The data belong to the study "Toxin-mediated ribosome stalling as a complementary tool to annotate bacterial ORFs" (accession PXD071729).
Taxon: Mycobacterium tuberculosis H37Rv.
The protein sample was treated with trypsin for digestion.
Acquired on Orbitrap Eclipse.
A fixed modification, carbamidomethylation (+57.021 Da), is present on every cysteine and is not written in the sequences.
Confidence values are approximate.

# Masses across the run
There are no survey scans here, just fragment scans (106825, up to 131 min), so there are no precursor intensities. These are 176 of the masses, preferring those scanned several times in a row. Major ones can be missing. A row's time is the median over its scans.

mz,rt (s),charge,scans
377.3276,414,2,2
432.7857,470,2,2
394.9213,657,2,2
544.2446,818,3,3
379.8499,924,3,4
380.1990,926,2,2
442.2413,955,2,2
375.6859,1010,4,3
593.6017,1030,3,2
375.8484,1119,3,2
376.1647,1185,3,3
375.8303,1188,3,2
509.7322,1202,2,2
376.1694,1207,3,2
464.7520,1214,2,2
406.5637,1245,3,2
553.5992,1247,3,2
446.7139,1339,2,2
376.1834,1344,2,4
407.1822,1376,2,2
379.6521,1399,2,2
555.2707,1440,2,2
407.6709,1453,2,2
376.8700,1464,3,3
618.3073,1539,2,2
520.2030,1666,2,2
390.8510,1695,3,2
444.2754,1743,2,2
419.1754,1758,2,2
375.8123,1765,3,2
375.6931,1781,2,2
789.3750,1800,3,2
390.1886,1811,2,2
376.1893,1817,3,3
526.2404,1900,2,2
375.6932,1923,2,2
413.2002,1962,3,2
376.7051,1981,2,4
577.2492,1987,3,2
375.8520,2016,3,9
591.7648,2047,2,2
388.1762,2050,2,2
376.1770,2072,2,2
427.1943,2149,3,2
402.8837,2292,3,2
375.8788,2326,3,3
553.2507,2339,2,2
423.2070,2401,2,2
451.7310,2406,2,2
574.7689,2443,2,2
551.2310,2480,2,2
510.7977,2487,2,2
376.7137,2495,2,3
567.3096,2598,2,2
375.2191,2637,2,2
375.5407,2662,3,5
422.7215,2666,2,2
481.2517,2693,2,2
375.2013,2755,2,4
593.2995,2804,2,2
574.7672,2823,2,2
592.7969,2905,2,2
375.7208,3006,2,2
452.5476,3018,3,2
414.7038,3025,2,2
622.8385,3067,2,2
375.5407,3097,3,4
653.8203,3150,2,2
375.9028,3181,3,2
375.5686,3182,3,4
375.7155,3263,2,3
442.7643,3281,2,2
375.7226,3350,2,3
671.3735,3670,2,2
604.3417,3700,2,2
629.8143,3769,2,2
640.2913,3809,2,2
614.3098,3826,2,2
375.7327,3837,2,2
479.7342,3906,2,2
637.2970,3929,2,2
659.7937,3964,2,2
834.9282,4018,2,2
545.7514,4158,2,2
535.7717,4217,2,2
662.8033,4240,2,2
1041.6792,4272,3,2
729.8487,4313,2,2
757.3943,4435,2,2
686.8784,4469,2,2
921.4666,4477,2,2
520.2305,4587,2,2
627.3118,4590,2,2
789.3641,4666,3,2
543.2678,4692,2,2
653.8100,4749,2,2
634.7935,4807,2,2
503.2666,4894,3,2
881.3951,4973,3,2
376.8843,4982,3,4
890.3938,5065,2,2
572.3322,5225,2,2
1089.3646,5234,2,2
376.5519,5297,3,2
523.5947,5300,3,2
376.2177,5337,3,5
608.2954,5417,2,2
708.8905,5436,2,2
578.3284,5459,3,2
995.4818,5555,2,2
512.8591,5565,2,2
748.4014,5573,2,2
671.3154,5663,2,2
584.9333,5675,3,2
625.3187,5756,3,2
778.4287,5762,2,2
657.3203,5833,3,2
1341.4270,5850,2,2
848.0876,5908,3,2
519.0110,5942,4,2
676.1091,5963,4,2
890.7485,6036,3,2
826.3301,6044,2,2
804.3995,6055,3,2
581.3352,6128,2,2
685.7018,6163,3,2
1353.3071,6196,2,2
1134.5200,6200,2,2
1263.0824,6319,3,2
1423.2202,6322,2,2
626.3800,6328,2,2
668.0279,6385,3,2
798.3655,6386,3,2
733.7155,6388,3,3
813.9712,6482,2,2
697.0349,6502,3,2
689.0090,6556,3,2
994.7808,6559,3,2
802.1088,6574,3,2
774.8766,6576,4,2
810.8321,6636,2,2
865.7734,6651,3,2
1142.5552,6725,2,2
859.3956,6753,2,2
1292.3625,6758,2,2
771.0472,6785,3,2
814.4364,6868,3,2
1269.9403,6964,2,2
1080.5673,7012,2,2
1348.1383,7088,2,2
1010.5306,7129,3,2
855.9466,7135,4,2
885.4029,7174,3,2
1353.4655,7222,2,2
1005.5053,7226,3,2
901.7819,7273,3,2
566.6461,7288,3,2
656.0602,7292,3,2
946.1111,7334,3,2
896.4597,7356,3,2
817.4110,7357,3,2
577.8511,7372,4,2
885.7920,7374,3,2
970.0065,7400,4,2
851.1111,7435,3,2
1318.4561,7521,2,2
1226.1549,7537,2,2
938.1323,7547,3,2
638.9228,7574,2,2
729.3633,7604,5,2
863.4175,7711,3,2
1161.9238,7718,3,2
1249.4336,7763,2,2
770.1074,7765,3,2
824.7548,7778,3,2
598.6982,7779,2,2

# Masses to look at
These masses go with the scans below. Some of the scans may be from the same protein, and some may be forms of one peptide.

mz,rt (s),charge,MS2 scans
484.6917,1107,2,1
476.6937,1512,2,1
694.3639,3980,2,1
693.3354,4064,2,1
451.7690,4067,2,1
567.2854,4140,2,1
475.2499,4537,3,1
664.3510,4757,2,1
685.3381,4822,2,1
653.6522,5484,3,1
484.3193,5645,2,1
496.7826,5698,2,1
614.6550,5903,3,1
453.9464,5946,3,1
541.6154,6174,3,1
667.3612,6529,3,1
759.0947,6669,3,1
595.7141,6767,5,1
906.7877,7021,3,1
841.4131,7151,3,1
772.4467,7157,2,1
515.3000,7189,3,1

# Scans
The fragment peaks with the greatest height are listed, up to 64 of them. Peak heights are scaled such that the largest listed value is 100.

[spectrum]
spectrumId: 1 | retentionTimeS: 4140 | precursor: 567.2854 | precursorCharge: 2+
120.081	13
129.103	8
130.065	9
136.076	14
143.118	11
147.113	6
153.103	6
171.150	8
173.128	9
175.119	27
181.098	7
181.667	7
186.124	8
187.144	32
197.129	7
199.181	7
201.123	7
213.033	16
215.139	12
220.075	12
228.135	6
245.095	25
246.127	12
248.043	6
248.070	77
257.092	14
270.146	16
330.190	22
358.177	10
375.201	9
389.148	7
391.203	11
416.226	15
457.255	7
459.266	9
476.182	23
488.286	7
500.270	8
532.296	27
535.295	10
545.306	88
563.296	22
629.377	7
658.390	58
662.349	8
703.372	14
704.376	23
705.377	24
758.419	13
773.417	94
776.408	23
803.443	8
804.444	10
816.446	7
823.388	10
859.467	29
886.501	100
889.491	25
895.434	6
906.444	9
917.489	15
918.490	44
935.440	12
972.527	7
Fragment annotation:
m/z 886.501: y8
m/z 773.417: y7
m/z 545.306: y5
m/z 248.070: b2
m/z 658.390: y6
m/z 175.119: y1
m/z 476.182: b4
m/z 220.075: a2
m/z 358.177: y3-NH3
m/z 375.201: y3
m/z 389.148: internal CLD
m/z 488.286: y4
Best match: SCLDIGLAER
Confidence: almost certain, 99%
From: UDP-glucose 4-epimerase (galE1, P9WN67)

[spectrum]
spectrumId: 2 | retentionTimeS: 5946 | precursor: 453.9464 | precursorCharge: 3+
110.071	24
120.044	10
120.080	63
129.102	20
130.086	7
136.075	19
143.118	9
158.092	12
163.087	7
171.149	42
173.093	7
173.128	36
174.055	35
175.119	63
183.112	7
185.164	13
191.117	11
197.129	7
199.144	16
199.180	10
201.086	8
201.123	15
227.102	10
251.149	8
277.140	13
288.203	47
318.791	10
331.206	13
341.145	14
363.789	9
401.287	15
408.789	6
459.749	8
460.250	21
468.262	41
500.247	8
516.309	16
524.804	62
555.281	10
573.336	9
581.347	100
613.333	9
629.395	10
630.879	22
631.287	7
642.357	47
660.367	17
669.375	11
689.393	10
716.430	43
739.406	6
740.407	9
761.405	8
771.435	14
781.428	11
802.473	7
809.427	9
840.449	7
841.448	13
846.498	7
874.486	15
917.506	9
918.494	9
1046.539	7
Fragment annotation:
m/z 581.347: y10++
m/z 175.119: y1
m/z 524.804: y9++
m/z 642.357: y6
m/z 288.203: y2
m/z 171.149: a2
m/z 468.262: y8++
m/z 110.071: Imm-H
m/z 630.879: y11++
m/z 199.144: b2
m/z 158.092: y1-NH3
m/z 781.428: y7-NH3
m/z 917.506: y8-H2O
m/z 918.494: y8-NH3
m/z 251.149: internal LH
m/z 201.086: internal AE
m/z 459.749: y8-NH3++
m/z 173.093: internal AE-CO
Best match: VVILHRPGAELR
Confidence: almost certain, 99%
From: Arginine deiminase (arcA, P9WQ05)
Probable second peptide in the scan: SLESLGISLEGVR (3+, m/z 453.92): b2 201.123, y3 331.206, y4 460.250, y5 573.336, y6 660.367

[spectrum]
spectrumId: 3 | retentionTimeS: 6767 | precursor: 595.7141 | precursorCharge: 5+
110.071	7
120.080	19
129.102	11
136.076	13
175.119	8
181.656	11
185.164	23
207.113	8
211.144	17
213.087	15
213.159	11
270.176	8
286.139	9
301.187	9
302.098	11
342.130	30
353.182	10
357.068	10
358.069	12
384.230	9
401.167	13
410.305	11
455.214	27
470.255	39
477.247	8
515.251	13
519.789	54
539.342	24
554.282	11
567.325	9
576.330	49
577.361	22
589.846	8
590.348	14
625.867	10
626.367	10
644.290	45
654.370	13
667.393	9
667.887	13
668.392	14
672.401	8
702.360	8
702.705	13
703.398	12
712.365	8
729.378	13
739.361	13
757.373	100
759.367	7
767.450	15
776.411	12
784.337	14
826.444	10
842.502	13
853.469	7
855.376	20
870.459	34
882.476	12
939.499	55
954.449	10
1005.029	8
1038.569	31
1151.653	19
Fragment annotation:
m/z 757.373: b7
m/z 939.499: y8
m/z 519.789: y9++
m/z 576.330: y10++
m/z 644.290: b6
m/z 470.255: y8++
m/z 870.459: b8
m/z 1038.569: y9
m/z 342.130: internal PDE
m/z 455.214: internal IPDE
m/z 539.342: y4
m/z 185.164: internal LV-CO
m/z 1151.653: y10
m/z 211.144: internal IP
m/z 213.087: internal PD
m/z 767.450: y6
m/z 729.378: a7
m/z 401.167: internal EAAE
m/z 515.251: b5
m/z 739.361: b7-H2O
m/z 654.370: y5
m/z 776.411: y14++
m/z 882.476: y7
m/z 213.159: internal LV
m/z 129.102: y1-H2O
m/z 554.282: internal PDELV
m/z 302.098: internal DDA
m/z 626.367: y11++ M+1
m/z 625.867: y11++
m/z 567.325: y10-H2O++
m/z 384.230: y6++
m/z 286.139: internal DAV
m/z 712.365: b13++
m/z 270.176: y4++
m/z 110.071: Imm-H
Best match: KDEAAEIIPDELVDDAVIVGDIDHVRK
Confidence: almost certain, 99%
From: Putative coenzyme F420-dependent oxidoreductase Rv3520c (Rv3520c, O53565)

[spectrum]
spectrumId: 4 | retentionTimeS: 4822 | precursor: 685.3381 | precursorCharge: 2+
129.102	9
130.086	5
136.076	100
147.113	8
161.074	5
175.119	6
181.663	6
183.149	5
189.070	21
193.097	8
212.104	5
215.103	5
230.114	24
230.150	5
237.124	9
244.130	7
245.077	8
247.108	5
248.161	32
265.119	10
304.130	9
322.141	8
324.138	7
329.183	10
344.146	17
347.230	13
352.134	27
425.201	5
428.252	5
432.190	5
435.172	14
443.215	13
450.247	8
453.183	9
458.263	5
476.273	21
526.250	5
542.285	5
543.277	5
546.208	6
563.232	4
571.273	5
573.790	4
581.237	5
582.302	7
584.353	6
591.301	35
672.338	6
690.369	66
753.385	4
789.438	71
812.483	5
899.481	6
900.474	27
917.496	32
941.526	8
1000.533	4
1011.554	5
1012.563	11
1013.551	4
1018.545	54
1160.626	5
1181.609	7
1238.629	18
Fragment annotation:
m/z 136.076: Imm-Y
m/z 789.438: y7
m/z 690.369: y6
m/z 1018.545: y9
m/z 591.301: y5
m/z 248.161: y2
m/z 917.496: y8
m/z 900.474: y8-NH3
m/z 352.134: b3
m/z 230.114: internal TQ
m/z 476.273: y4
m/z 189.070: b2
m/z 1238.629: y11
m/z 344.146: internal VDE
m/z 435.172: b4-H2O
m/z 443.215: internal VVDE
m/z 347.230: y3
m/z 329.183: internal TQV
m/z 265.119: internal YT
m/z 453.183: b4
m/z 304.130: internal GYT-H2O
m/z 237.124: internal YT-CO
m/z 129.102: y1-H2O
m/z 322.141: internal GYT
m/z 147.113: y1
m/z 245.077: internal DE
m/z 450.247: y8-H2O++
m/z 582.302: y10-H2O++
m/z 324.138: a3
m/z 1181.609: y10
m/z 899.481: y8-H2O
m/z 161.074: a2
m/z 247.108: internal YT-H2O
m/z 458.263: y4-H2O
m/z 230.150: y2-H2O
m/z 130.086: y1-NH3
m/z 581.237: b5
m/z 212.104: internal TQ-H2O
m/z 428.252: internal TQVV
m/z 215.103: internal VD
m/z 1000.533: y9-H2O
m/z 563.232: b5-H2O
Best match: MGYTQVVDEVTK
Confidence: almost certain, 99%
From: Putative coenzyme F420-dependent oxidoreductase Rv3520c (Rv3520c, O53565)

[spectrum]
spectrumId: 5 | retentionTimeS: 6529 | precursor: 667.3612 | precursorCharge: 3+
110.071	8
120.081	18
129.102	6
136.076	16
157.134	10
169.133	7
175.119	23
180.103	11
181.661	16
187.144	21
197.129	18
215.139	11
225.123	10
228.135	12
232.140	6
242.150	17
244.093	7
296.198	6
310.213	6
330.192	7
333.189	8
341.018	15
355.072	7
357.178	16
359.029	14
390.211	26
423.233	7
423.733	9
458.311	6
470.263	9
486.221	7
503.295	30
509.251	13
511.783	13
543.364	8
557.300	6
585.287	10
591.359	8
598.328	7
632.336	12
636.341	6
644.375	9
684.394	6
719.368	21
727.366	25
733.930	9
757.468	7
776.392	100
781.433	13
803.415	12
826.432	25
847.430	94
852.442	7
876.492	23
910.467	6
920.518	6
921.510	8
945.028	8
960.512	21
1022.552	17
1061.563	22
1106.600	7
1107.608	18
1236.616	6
Fragment annotation:
m/z 776.392: y8
m/z 847.430: y9
m/z 503.295: y5
m/z 390.211: y4
m/z 826.432: b8
m/z 727.366: b7
m/z 175.119: y1
m/z 1061.563: y11
m/z 719.368: y7
m/z 187.144: internal LT-CO
m/z 960.512: y10
m/z 197.129: internal LT-H2O
m/z 1022.552: b10-H2O
m/z 242.150: b2
m/z 357.178: b3
m/z 632.336: y6
m/z 215.139: internal LT
m/z 225.123: b2-NH3
m/z 333.189: y3
m/z 921.510: b9-H2O
m/z 598.328: b6
m/z 244.093: internal QD
m/z 232.140: y2
Best match: LQDAGIEVLTIAGSELGTGR
Confidence: almost certain, 99%
From: Arginine deiminase (arcA, P9WQ05)
Probable second peptide in the scan: HASNVPQCALYLADVIAR (3+, m/z 666.68): y4 458.311, b5 509.251, y6 644.375, y8 920.518

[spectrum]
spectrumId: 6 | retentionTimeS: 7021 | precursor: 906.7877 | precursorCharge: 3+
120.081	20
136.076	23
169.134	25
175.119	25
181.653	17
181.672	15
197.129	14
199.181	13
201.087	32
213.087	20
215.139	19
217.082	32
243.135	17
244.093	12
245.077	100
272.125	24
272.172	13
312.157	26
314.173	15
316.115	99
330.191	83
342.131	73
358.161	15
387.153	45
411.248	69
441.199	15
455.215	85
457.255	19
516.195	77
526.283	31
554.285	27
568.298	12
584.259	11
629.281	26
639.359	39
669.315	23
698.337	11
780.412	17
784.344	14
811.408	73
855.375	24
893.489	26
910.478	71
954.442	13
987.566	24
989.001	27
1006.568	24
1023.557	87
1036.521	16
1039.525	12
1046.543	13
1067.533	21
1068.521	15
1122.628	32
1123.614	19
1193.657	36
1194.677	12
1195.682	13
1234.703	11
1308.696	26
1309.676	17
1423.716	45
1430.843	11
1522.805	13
Fragment annotation:
m/z 245.077: b2
m/z 316.115: b3
m/z 1023.557: y9
m/z 455.215: internal IPDE
m/z 516.195: b5
m/z 811.408: y7
m/z 342.131: internal PDE
m/z 910.478: y8
m/z 411.248: y3
m/z 1423.716: y13
m/z 387.153: b4
m/z 639.359: y5
m/z 1193.657: y11
m/z 217.082: a2
m/z 1122.628: y10
m/z 201.087: internal EA
m/z 989.001: y18++
m/z 554.285: internal PDELV
m/z 1308.696: y12
m/z 629.281: b6
m/z 175.119: y1
m/z 272.125: internal EAA
m/z 669.315: internal PDELVD
m/z 213.087: internal PD
m/z 215.139: internal EI-CO
m/z 243.135: internal EI
m/z 358.161: internal DEL
m/z 314.173: internal AEI
m/z 954.442: b9
m/z 1522.805: y14
Best match: DEAAEIIPDELVDDAVIVGDIDHVR
Confidence: almost certain, 99%
From: Putative coenzyme F420-dependent oxidoreductase Rv3520c (Rv3520c, O53565)

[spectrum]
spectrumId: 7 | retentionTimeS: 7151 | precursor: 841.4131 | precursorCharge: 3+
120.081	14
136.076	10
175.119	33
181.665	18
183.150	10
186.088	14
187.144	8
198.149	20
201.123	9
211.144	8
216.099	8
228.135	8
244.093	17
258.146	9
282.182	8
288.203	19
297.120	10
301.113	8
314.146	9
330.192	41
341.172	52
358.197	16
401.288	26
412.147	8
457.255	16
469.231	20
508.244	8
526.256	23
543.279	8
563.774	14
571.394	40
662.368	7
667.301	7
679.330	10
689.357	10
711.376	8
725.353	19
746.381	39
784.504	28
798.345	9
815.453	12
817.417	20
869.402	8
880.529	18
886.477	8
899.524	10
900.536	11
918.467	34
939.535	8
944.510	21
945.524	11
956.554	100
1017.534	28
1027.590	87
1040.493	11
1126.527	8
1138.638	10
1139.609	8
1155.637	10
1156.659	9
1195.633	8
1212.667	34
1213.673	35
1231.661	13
Fragment annotation:
m/z 746.381: y7
m/z 918.467: y9
m/z 175.119: y1
m/z 1017.534: y10
m/z 817.417: y8
m/z 689.357: y6
m/z 1126.527: b11-H2O
m/z 869.402: b8-H2O
Best match: QMAVWEAAGVTMMVVTAGSAEQVR
Confidence: highly likely, 90%
From: Putative coenzyme F420-dependent oxidoreductase Rv3520c (Rv3520c, O53565)

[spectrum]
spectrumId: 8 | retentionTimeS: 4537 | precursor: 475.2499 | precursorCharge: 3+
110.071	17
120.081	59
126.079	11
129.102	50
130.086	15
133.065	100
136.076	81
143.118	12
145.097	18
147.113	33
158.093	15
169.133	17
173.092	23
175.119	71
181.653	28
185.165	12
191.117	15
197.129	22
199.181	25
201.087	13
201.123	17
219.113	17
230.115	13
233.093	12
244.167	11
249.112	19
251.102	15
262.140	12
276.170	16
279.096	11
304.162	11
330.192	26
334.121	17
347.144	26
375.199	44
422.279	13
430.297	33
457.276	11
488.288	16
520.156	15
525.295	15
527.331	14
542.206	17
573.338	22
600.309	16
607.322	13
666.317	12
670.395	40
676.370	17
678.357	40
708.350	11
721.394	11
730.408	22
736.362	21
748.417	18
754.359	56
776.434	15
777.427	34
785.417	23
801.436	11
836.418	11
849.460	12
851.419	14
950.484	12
Fragment annotation:
m/z 175.119: y1
m/z 754.359: b7
m/z 375.199: y3
m/z 670.395: y6
m/z 785.417: y7
m/z 573.338: y5
m/z 110.071: Imm-H
m/z 158.093: y1-NH3
m/z 851.419: b8
m/z 185.165: a2
m/z 950.484: b9
m/z 304.162: y2
Best match: VIHTGMDPVVAER
Confidence: almost certain, 99%
From: Arginine deiminase (arcA, P9WQ05)

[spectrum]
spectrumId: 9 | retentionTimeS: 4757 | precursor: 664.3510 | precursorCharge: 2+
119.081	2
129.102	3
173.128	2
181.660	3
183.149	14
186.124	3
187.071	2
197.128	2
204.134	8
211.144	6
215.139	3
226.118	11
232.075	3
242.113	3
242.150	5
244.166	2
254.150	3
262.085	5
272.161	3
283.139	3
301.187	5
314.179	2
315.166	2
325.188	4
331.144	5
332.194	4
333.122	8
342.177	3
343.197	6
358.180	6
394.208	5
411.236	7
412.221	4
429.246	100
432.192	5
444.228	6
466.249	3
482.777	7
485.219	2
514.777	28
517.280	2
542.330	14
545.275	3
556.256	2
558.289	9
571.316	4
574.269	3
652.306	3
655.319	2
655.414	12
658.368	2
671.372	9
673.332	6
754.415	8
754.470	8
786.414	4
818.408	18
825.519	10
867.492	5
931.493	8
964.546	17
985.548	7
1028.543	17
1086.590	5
Fragment annotation:
m/z 514.777: y10++
m/z 818.408: y8
m/z 964.546: y10-CH4SO
m/z 1028.543: y10
m/z 558.289: y6
m/z 671.372: y7
m/z 931.493: y9
m/z 482.777: y10-CH4SO++
m/z 358.180: internal PIM(+15.99)
m/z 301.187: y3
m/z 867.492: y9-CH4SO
m/z 412.221: y4-H2O
m/z 571.316: y11++
m/z 466.249: y9++
m/z 272.161: a3
m/z 129.102: y1-H2O
m/z 187.071: b2
m/z 244.166: y2
Best match: ADIPIM(+15.99)LGAEGPK
Confidence: almost certain, 99%
From: Putative coenzyme F420-dependent oxidoreductase Rv3520c (Rv3520c, O53565)
Probable second peptide in the scan: AGITCAVLIPQGK (2+, m/z 664.37): y2 204.134, b3 242.150, y3 332.194, b4 343.197, y4 429.246, y5 542.330, b6 574.269, y6 655.414, b7 673.332, b8 786.414, y8 825.519, y9 985.548

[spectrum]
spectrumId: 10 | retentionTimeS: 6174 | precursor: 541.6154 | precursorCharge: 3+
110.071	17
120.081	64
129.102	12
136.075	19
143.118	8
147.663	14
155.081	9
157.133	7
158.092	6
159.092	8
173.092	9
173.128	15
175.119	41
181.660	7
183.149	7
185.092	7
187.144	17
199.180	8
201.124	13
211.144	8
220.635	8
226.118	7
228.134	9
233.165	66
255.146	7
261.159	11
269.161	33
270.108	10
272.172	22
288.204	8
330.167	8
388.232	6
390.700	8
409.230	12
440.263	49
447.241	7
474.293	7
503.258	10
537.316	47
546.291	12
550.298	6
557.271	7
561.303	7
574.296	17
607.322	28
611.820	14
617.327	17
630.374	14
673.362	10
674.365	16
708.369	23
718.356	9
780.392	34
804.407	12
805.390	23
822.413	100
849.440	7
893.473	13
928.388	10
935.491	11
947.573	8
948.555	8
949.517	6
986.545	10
Fragment annotation:
m/z 175.119: y1
m/z 780.392: y6
m/z 272.172: y2
m/z 136.075: Imm-Y
m/z 617.327: y5
m/z 110.071: Imm-H
m/z 611.820: y10++
m/z 893.473: y7
m/z 546.291: y4
m/z 409.230: y3
m/z 270.108: b3-H2O
m/z 173.092: a2
m/z 390.700: y6++
m/z 330.167: internal LTD
m/z 255.146: y2-NH3
m/z 447.241: y7++
m/z 158.092: y1-NH3
Best match: EASLTDLIYAHHPR
Confidence: almost certain, 99%
From: Arginine deiminase (arcA, P9WQ05)
Probable second peptide in the scan: GWLHPGSIVVADNVR (3+, m/z 540.63): y3 388.232, y4 503.258, y5 574.296, y6 673.362

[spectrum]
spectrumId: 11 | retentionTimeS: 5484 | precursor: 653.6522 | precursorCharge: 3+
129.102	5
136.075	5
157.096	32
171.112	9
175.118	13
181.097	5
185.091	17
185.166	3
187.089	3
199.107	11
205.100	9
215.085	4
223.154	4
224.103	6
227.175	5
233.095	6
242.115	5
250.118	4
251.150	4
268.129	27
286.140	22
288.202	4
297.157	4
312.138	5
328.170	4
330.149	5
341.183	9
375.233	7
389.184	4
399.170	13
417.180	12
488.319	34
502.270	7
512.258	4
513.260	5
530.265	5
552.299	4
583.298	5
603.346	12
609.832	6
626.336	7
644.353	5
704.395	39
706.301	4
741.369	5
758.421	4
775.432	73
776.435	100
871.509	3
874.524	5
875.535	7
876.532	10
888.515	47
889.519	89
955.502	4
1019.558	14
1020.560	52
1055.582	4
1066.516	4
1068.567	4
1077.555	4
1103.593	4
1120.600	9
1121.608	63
Fragment annotation:
m/z 1121.608: y11-H2O
m/z 175.118: y1
m/z 199.107: b2
m/z 171.112: a2
m/z 626.336: y6
m/z 181.097: b2-H2O
m/z 741.369: y7
m/z 955.502: y9
m/z 1068.567: y10
Best match: TPTACAM(+15.99)AALTLDHLSGGR
Confidence: highly likely, 90%
From: Putative coenzyme F420-dependent oxidoreductase Rv3520c (Rv3520c, O53565)
Probable second peptide in the scan: SPTMLATDLSLR (2+, m/z 652.85): b2 185.091, b3 286.140, y2 288.202, y3 375.233, b4 417.180, y4 488.319, b5 530.265, y5 603.346, y6 704.395, y7 775.432, y8 888.515, y9 1019.558, y10 1120.600

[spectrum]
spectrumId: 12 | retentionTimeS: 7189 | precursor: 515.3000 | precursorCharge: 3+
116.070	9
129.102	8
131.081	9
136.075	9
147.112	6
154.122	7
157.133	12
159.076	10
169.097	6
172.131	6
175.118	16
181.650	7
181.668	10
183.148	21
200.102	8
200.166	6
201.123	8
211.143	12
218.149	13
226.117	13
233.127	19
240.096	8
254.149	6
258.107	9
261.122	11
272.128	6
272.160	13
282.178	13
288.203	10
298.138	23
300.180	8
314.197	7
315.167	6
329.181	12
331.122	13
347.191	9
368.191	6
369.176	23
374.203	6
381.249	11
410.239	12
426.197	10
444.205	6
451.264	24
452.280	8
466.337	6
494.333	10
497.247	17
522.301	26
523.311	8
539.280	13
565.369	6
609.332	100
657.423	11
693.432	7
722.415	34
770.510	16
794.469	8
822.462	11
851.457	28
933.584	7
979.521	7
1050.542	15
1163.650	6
Fragment annotation:
m/z 609.332: y5
m/z 722.415: y6
m/z 851.457: y7
m/z 522.301: y4
m/z 451.264: y3
m/z 175.118: y1
m/z 1050.542: y9
m/z 272.160: internal LSA
m/z 282.178: internal PLA
m/z 539.280: internal PLAQE
m/z 410.239: internal PLAQ
m/z 822.462: b8
m/z 381.249: b4
m/z 288.203: y2
m/z 494.333: b5
m/z 136.075: Imm-Y
m/z 794.469: a8
m/z 693.432: b7
m/z 979.521: y8
m/z 1163.650: y10
m/z 254.149: internal LSA-H2O
m/z 466.337: a5
m/z 565.369: b6
Best match: LGLPLAQELSAYLR
Confidence: almost certain, 99%
From: Arginine deiminase (arcA, P9WQ05)

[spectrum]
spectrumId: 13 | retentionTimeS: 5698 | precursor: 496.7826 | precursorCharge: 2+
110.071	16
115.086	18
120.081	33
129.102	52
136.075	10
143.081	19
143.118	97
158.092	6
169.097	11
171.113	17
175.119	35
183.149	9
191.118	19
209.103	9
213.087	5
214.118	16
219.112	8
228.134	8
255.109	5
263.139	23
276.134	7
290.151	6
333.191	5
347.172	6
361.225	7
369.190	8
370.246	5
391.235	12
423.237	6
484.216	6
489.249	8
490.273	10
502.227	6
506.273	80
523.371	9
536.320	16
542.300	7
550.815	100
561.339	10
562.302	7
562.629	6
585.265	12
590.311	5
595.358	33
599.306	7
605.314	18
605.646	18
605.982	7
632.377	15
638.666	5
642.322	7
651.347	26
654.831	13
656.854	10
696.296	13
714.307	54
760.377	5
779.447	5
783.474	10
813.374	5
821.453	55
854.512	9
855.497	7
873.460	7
Fragment annotation:
m/z 120.081: Imm-F
m/z 263.139: y2
m/z 143.081: b2
m/z 115.086: a2
m/z 214.118: b3
m/z 632.377: y6
m/z 391.235: y3
m/z 561.339: y5
m/z 489.249: b6
m/z 779.447: y7
Best match: AAAFAGIKPF
Confidence: highly likely, 90%
From: Putative coenzyme F420-dependent oxidoreductase Rv3520c (Rv3520c, O53565)

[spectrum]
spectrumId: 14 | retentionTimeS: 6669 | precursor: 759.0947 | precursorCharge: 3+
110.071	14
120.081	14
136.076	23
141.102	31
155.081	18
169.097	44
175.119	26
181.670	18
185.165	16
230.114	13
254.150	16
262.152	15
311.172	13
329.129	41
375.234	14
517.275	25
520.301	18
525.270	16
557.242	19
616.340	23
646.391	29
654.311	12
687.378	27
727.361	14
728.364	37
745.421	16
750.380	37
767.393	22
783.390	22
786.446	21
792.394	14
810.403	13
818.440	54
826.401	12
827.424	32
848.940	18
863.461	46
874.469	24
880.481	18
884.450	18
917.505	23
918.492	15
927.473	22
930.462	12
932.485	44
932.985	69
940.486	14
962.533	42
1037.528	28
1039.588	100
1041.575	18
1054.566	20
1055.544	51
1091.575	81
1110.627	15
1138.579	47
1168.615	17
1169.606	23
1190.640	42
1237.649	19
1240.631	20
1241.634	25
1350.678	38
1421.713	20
Fragment annotation:
m/z 1039.588: y11
m/z 687.378: y7
m/z 175.119: y1
m/z 517.275: y5
m/z 616.340: y6
m/z 786.446: y8
m/z 520.301: y11++
m/z 155.081: b2-H2O
m/z 1110.627: y12
m/z 826.401: b9
Best match: TAPVEGGDVLLLAPGVVAVGVGER
Confidence: highly likely, 90%
From: Arginine deiminase (arcA, P9WQ05)
Probable second peptide in the scan: GATVLAHNYQLPAIQDVADHVGDSLALSR (4+, m/z 758.65): b3 230.114, y2 262.152, y3 375.234, y6 646.391, y8 818.440, y9 917.505, b9 927.473, y10 1054.566, b11 1168.615, y12 1240.631

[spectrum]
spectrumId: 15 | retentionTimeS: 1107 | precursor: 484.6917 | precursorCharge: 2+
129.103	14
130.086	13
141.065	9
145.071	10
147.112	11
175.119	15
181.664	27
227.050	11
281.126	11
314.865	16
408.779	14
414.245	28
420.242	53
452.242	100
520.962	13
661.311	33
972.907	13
Fragment annotation:
m/z 661.311: y6
m/z 414.245: y4
m/z 175.119: y1
Best match: CM(+15.99)SCPAAR
Confidence: highly likely, 90%
From: Arginine deiminase (arcA, P9WQ05)

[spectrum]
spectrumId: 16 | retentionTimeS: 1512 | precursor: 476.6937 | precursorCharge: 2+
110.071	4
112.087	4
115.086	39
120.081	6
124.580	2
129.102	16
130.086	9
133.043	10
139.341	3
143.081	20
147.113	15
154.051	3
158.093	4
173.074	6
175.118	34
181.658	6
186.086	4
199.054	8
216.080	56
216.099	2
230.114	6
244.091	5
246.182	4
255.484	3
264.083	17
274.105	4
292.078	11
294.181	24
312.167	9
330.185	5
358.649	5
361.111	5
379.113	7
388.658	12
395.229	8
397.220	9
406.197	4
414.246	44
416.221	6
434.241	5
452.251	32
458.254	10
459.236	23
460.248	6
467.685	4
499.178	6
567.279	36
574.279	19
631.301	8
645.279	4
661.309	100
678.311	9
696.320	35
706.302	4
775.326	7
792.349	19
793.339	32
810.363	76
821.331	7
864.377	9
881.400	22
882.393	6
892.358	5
Against scan 15, the neutral mass is about 16.00 Da lighter. Recurring here: scan 15's y1, y4 and y6.
Fragment annotation:
m/z 661.309: y6
m/z 414.246: y4
m/z 175.118: y1
m/z 792.349: y7
m/z 574.279: y5
m/z 264.083: a2
m/z 292.078: b2
m/z 133.043: a1
m/z 397.220: y4-NH3
m/z 379.113: b3
m/z 775.326: y7-NH3
m/z 467.685: precursor-H2O++
m/z 158.093: y1-NH3
m/z 112.087: Imm-R-NH3
Best match: CMSCPAAR
Confidence: almost certain, 99%
From: Arginine deiminase (arcA, P9WQ05)
Probable second peptide in the scan: AANEDGTFK (2+, m/z 476.72): b2 143.081, y1 147.113, y2 294.181, y3 395.229, y4 452.251, y5 567.279, y6 696.320, y7 810.363, y8 881.400

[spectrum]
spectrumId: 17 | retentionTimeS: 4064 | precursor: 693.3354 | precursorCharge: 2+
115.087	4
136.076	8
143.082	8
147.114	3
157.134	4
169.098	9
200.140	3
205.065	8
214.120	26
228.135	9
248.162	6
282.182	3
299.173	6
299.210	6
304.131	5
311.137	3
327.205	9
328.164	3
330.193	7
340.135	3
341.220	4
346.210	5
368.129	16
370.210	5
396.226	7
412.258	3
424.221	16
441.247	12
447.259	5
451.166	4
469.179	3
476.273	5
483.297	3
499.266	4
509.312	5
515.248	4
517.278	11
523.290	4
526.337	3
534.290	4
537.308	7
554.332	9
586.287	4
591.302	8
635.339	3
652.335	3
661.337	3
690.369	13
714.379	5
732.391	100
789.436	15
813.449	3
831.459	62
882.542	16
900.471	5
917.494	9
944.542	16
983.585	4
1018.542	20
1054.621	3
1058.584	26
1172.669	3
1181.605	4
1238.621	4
Relative to scan 4, this peptide measures about 15.99 Da heavier. Recurring here: scan 4's y4, y5, y6, y7, y8, y9, y10 and y11. Moved by the same mass: that scan's b2 to 205.065, b3 to 368.129, b4 to 469.179.
Fragment annotation:
m/z 1018.542: y9
m/z 368.129: b3
m/z 789.436: y7
m/z 690.369: y6
m/z 917.494: y8
m/z 205.065: b2
m/z 136.076: Imm-Y
m/z 591.302: y5
m/z 248.162: y2
m/z 304.131: b3-CH4SO
m/z 476.273: y4
m/z 900.471: y8-NH3
m/z 1181.605: y10
m/z 1238.621: y11
m/z 451.166: b4-H2O
m/z 340.135: a3
m/z 661.337: precursor-CH4SO++
m/z 147.114: y1
m/z 469.179: b4
Best match: M(+15.99)GYTQVVDEVTK
Confidence: almost certain, 99%
From: Putative coenzyme F420-dependent oxidoreductase Rv3520c (Rv3520c, O53565)
Probable second peptide in the scan: AAALNIVPTSTGAAK (2+, m/z 692.89): b2 143.082, b3 214.120, b4 327.205, y4 346.210, b5 441.247, y5 447.259, y6 534.290, b6 554.332, y7 635.339, y8 732.391, y9 831.459, y10 944.542, y11 1058.584

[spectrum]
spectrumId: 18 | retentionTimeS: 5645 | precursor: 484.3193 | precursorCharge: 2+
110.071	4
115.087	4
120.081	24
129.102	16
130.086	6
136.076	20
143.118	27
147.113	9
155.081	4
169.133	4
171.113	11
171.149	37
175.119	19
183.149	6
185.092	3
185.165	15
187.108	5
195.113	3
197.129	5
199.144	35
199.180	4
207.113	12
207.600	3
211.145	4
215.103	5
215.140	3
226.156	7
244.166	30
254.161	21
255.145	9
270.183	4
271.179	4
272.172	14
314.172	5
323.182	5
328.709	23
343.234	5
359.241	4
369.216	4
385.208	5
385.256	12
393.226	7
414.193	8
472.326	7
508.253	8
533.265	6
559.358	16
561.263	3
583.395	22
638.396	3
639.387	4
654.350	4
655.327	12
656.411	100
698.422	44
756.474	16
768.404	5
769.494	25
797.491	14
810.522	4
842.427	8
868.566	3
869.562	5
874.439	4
Fragment annotation:
m/z 656.411: y6
m/z 171.149: a2
m/z 199.144: b2
m/z 769.494: y7
m/z 328.709: y6++
m/z 175.119: y1
m/z 559.358: y5
m/z 385.256: y7++
m/z 472.326: y4
m/z 359.241: y3
m/z 271.179: y2-NH3
m/z 369.216: internal PSLA
m/z 639.387: y6-NH3
m/z 638.396: y6-H2O
m/z 868.566: y8
Best match: VVIPSLALR
Confidence: almost certain, 99%
From: Arginine deiminase (arcA, P9WQ05)

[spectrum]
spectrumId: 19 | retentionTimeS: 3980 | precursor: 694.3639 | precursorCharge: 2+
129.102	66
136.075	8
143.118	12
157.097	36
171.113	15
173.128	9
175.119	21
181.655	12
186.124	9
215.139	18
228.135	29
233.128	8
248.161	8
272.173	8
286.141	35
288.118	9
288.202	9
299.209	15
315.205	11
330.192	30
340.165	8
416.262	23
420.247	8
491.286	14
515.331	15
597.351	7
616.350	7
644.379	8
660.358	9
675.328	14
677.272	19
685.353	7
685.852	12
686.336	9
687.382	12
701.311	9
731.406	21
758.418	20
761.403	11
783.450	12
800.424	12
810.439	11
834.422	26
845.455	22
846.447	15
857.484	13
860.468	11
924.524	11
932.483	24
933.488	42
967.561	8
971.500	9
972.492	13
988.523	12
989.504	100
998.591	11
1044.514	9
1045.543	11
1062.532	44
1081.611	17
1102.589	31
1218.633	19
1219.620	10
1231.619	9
Fragment annotation:
m/z 989.504: y10
m/z 129.102: a2
m/z 157.097: b2
m/z 286.141: b3
m/z 1102.589: y11
m/z 932.483: y9
m/z 416.262: y4
m/z 845.455: y8
m/z 175.119: y1
m/z 731.406: y7
m/z 515.331: y5
m/z 972.492: y10-NH3
m/z 685.852: precursor-NH3++
m/z 288.202: y2
m/z 1231.619: y12
m/z 971.500: y10-H2O
m/z 644.379: y6
m/z 685.353: precursor-H2O++
Best match: GVELGSNSEVGALR
Confidence: almost certain, 99%
From: Arginine deiminase (arcA, P9WQ05)
Probable second peptide in the scan: VAGVEVDDIAATTK (2+, m/z 694.87): b2 171.113, b3 228.135, y2 248.161, y4 420.247, y5 491.286, y8 834.422, y9 933.488, y10 1062.532

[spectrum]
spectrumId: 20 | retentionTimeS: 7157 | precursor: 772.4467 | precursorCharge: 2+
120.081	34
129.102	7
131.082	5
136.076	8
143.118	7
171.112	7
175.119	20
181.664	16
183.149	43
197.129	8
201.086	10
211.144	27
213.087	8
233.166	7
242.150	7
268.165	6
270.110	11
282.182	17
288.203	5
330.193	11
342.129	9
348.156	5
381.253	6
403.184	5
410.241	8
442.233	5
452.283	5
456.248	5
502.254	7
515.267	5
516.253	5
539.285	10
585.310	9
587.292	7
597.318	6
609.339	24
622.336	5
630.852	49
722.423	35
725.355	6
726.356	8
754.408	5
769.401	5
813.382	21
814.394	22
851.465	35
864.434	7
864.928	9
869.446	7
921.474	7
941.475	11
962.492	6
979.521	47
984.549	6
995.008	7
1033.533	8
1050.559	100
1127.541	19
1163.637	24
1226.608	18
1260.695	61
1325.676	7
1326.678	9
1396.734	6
The same neutral mass as scan 12, in a different charge state. Recurring here: that scan's y1, y2, y5, y6, y7, y8, y9 and y10.
Fragment annotation:
m/z 1050.559: y9
m/z 1260.695: y11
m/z 630.852: y11++
m/z 979.521: y8
m/z 183.149: internal LP-CO
m/z 722.423: y6
m/z 851.465: y7
m/z 211.144: internal LP
m/z 609.339: y5
m/z 1163.637: y10
m/z 175.119: y1
m/z 282.182: internal PLA
m/z 539.285: internal PLAQE
m/z 136.076: Imm-Y
m/z 410.241: internal PLAQ
m/z 1033.533: y9-NH3
m/z 171.112: b2
m/z 143.118: a2
m/z 381.253: b4
m/z 268.165: internal GLP
m/z 962.492: y8-NH3
m/z 622.336: y11-NH3++
m/z 288.203: y2
m/z 442.233: internal LAQE
Best match: LGLPLAQELSAYLR
Confidence: almost certain, 99%
From: Arginine deiminase (arcA, P9WQ05)

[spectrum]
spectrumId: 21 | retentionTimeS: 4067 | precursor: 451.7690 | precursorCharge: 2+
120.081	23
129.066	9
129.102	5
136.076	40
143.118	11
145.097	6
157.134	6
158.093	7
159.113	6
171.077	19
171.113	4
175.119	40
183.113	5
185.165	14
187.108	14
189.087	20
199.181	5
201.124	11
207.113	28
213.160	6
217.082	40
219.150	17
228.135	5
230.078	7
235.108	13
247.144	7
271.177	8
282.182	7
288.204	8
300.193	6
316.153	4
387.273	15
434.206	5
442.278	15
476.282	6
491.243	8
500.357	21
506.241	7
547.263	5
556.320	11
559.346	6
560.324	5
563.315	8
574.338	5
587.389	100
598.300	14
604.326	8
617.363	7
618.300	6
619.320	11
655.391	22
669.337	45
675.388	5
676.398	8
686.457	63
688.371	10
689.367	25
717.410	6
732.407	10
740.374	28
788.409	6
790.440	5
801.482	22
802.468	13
Fragment annotation:
m/z 587.389: y5
m/z 686.457: y6
m/z 175.119: y1
m/z 217.082: b2
m/z 801.482: y7
m/z 500.357: y4
m/z 189.087: a2
m/z 387.273: y3
m/z 288.204: y2
m/z 271.177: y2-NH3
m/z 158.093: y1-NH3
m/z 316.153: b3
Best match: TDVSLVLR
Confidence: almost certain, 99%
From: Arginine deiminase (arcA, P9WQ05)
Probable second peptide in the scan: VSLIGAGMR (2+, m/z 452.26): b2 187.108, b3 300.193, y5 491.243, y6 604.326, y7 717.410

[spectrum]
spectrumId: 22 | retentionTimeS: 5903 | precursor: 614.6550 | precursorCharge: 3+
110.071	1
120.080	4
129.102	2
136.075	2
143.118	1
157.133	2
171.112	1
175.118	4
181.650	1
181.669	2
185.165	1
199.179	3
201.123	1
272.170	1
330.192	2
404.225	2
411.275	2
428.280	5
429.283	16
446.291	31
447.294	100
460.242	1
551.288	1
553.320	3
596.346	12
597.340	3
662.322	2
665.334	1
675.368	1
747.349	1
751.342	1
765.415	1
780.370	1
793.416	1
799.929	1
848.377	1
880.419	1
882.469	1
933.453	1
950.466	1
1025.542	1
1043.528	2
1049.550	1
Fragment annotation:
m/z 120.080: Imm-F
m/z 175.118: y1
m/z 199.179: a2
m/z 404.225: y4
m/z 110.071: Imm-H
m/z 780.370: y7
m/z 950.466: y9
m/z 665.334: y6
m/z 551.288: y5
m/z 793.416: b8
Best match: LLADGHSVVGLDNFATGR
Confidence: highly likely, 90%
From: UDP-glucose 4-epimerase (galE1, P9WN67)

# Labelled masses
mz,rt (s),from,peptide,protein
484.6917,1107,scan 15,CM(+15.99)SCPAAR,arcA
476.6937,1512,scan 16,CMSCPAAR,arcA
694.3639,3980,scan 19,GVELGSNSEVGALR,arcA
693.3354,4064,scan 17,M(+15.99)GYTQVVDEVTK,Rv3520c
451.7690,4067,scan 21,TDVSLVLR,arcA
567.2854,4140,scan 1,SCLDIGLAER,galE1
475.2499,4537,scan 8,VIHTGMDPVVAER,arcA
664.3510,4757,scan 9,ADIPIM(+15.99)LGAEGPK,Rv3520c
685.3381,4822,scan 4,MGYTQVVDEVTK,Rv3520c
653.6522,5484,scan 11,TPTACAM(+15.99)AALTLDHLSGGR,Rv3520c
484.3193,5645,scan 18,VVIPSLALR,arcA
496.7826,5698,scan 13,AAAFAGIKPF,Rv3520c
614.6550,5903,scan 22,LLADGHSVVGLDNFATGR,galE1
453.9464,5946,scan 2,VVILHRPGAELR,arcA
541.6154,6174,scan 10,EASLTDLIYAHHPR,arcA
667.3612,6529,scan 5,LQDAGIEVLTIAGSELGTGR,arcA
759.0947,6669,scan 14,TAPVEGGDVLLLAPGVVAVGVGER,arcA
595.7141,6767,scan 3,KDEAAEIIPDELVDDAVIVGDIDHVRK,Rv3520c
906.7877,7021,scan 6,DEAAEIIPDELVDDAVIVGDIDHVR,Rv3520c
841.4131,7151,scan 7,QMAVWEAAGVTMMVVTAGSAEQVR,Rv3520c
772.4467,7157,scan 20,LGLPLAQELSAYLR,arcA
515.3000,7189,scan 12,LGLPLAQELSAYLR,arcA

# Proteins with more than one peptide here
- Scans 1 and 22: 2 peptides of UDP-glucose 4-epimerase (galE1, P9WN67). These scans cover residues 20-37 and 278-287 of its 314 residues.
- Scans 2, 5, 8, 10, 12, 14, 15, 16, 18, 19, 20 and 21: 10 peptides of Arginine deiminase (arcA, P9WQ05). These scans cover residues 2-27, 97-110, 136-143, 172-180, 185-198, 210-233, 326-338, 368-387 and 392-399 of its 402 residues.
- Scans 3, 4, 6, 7, 9, 11, 13 and 17: 7 peptides of Putative coenzyme F420-dependent oxidoreductase Rv3520c (Rv3520c, O53565). These scans cover residues 74-92, 169-181, 241-250, 273-284 and 291-341 of its 347 residues.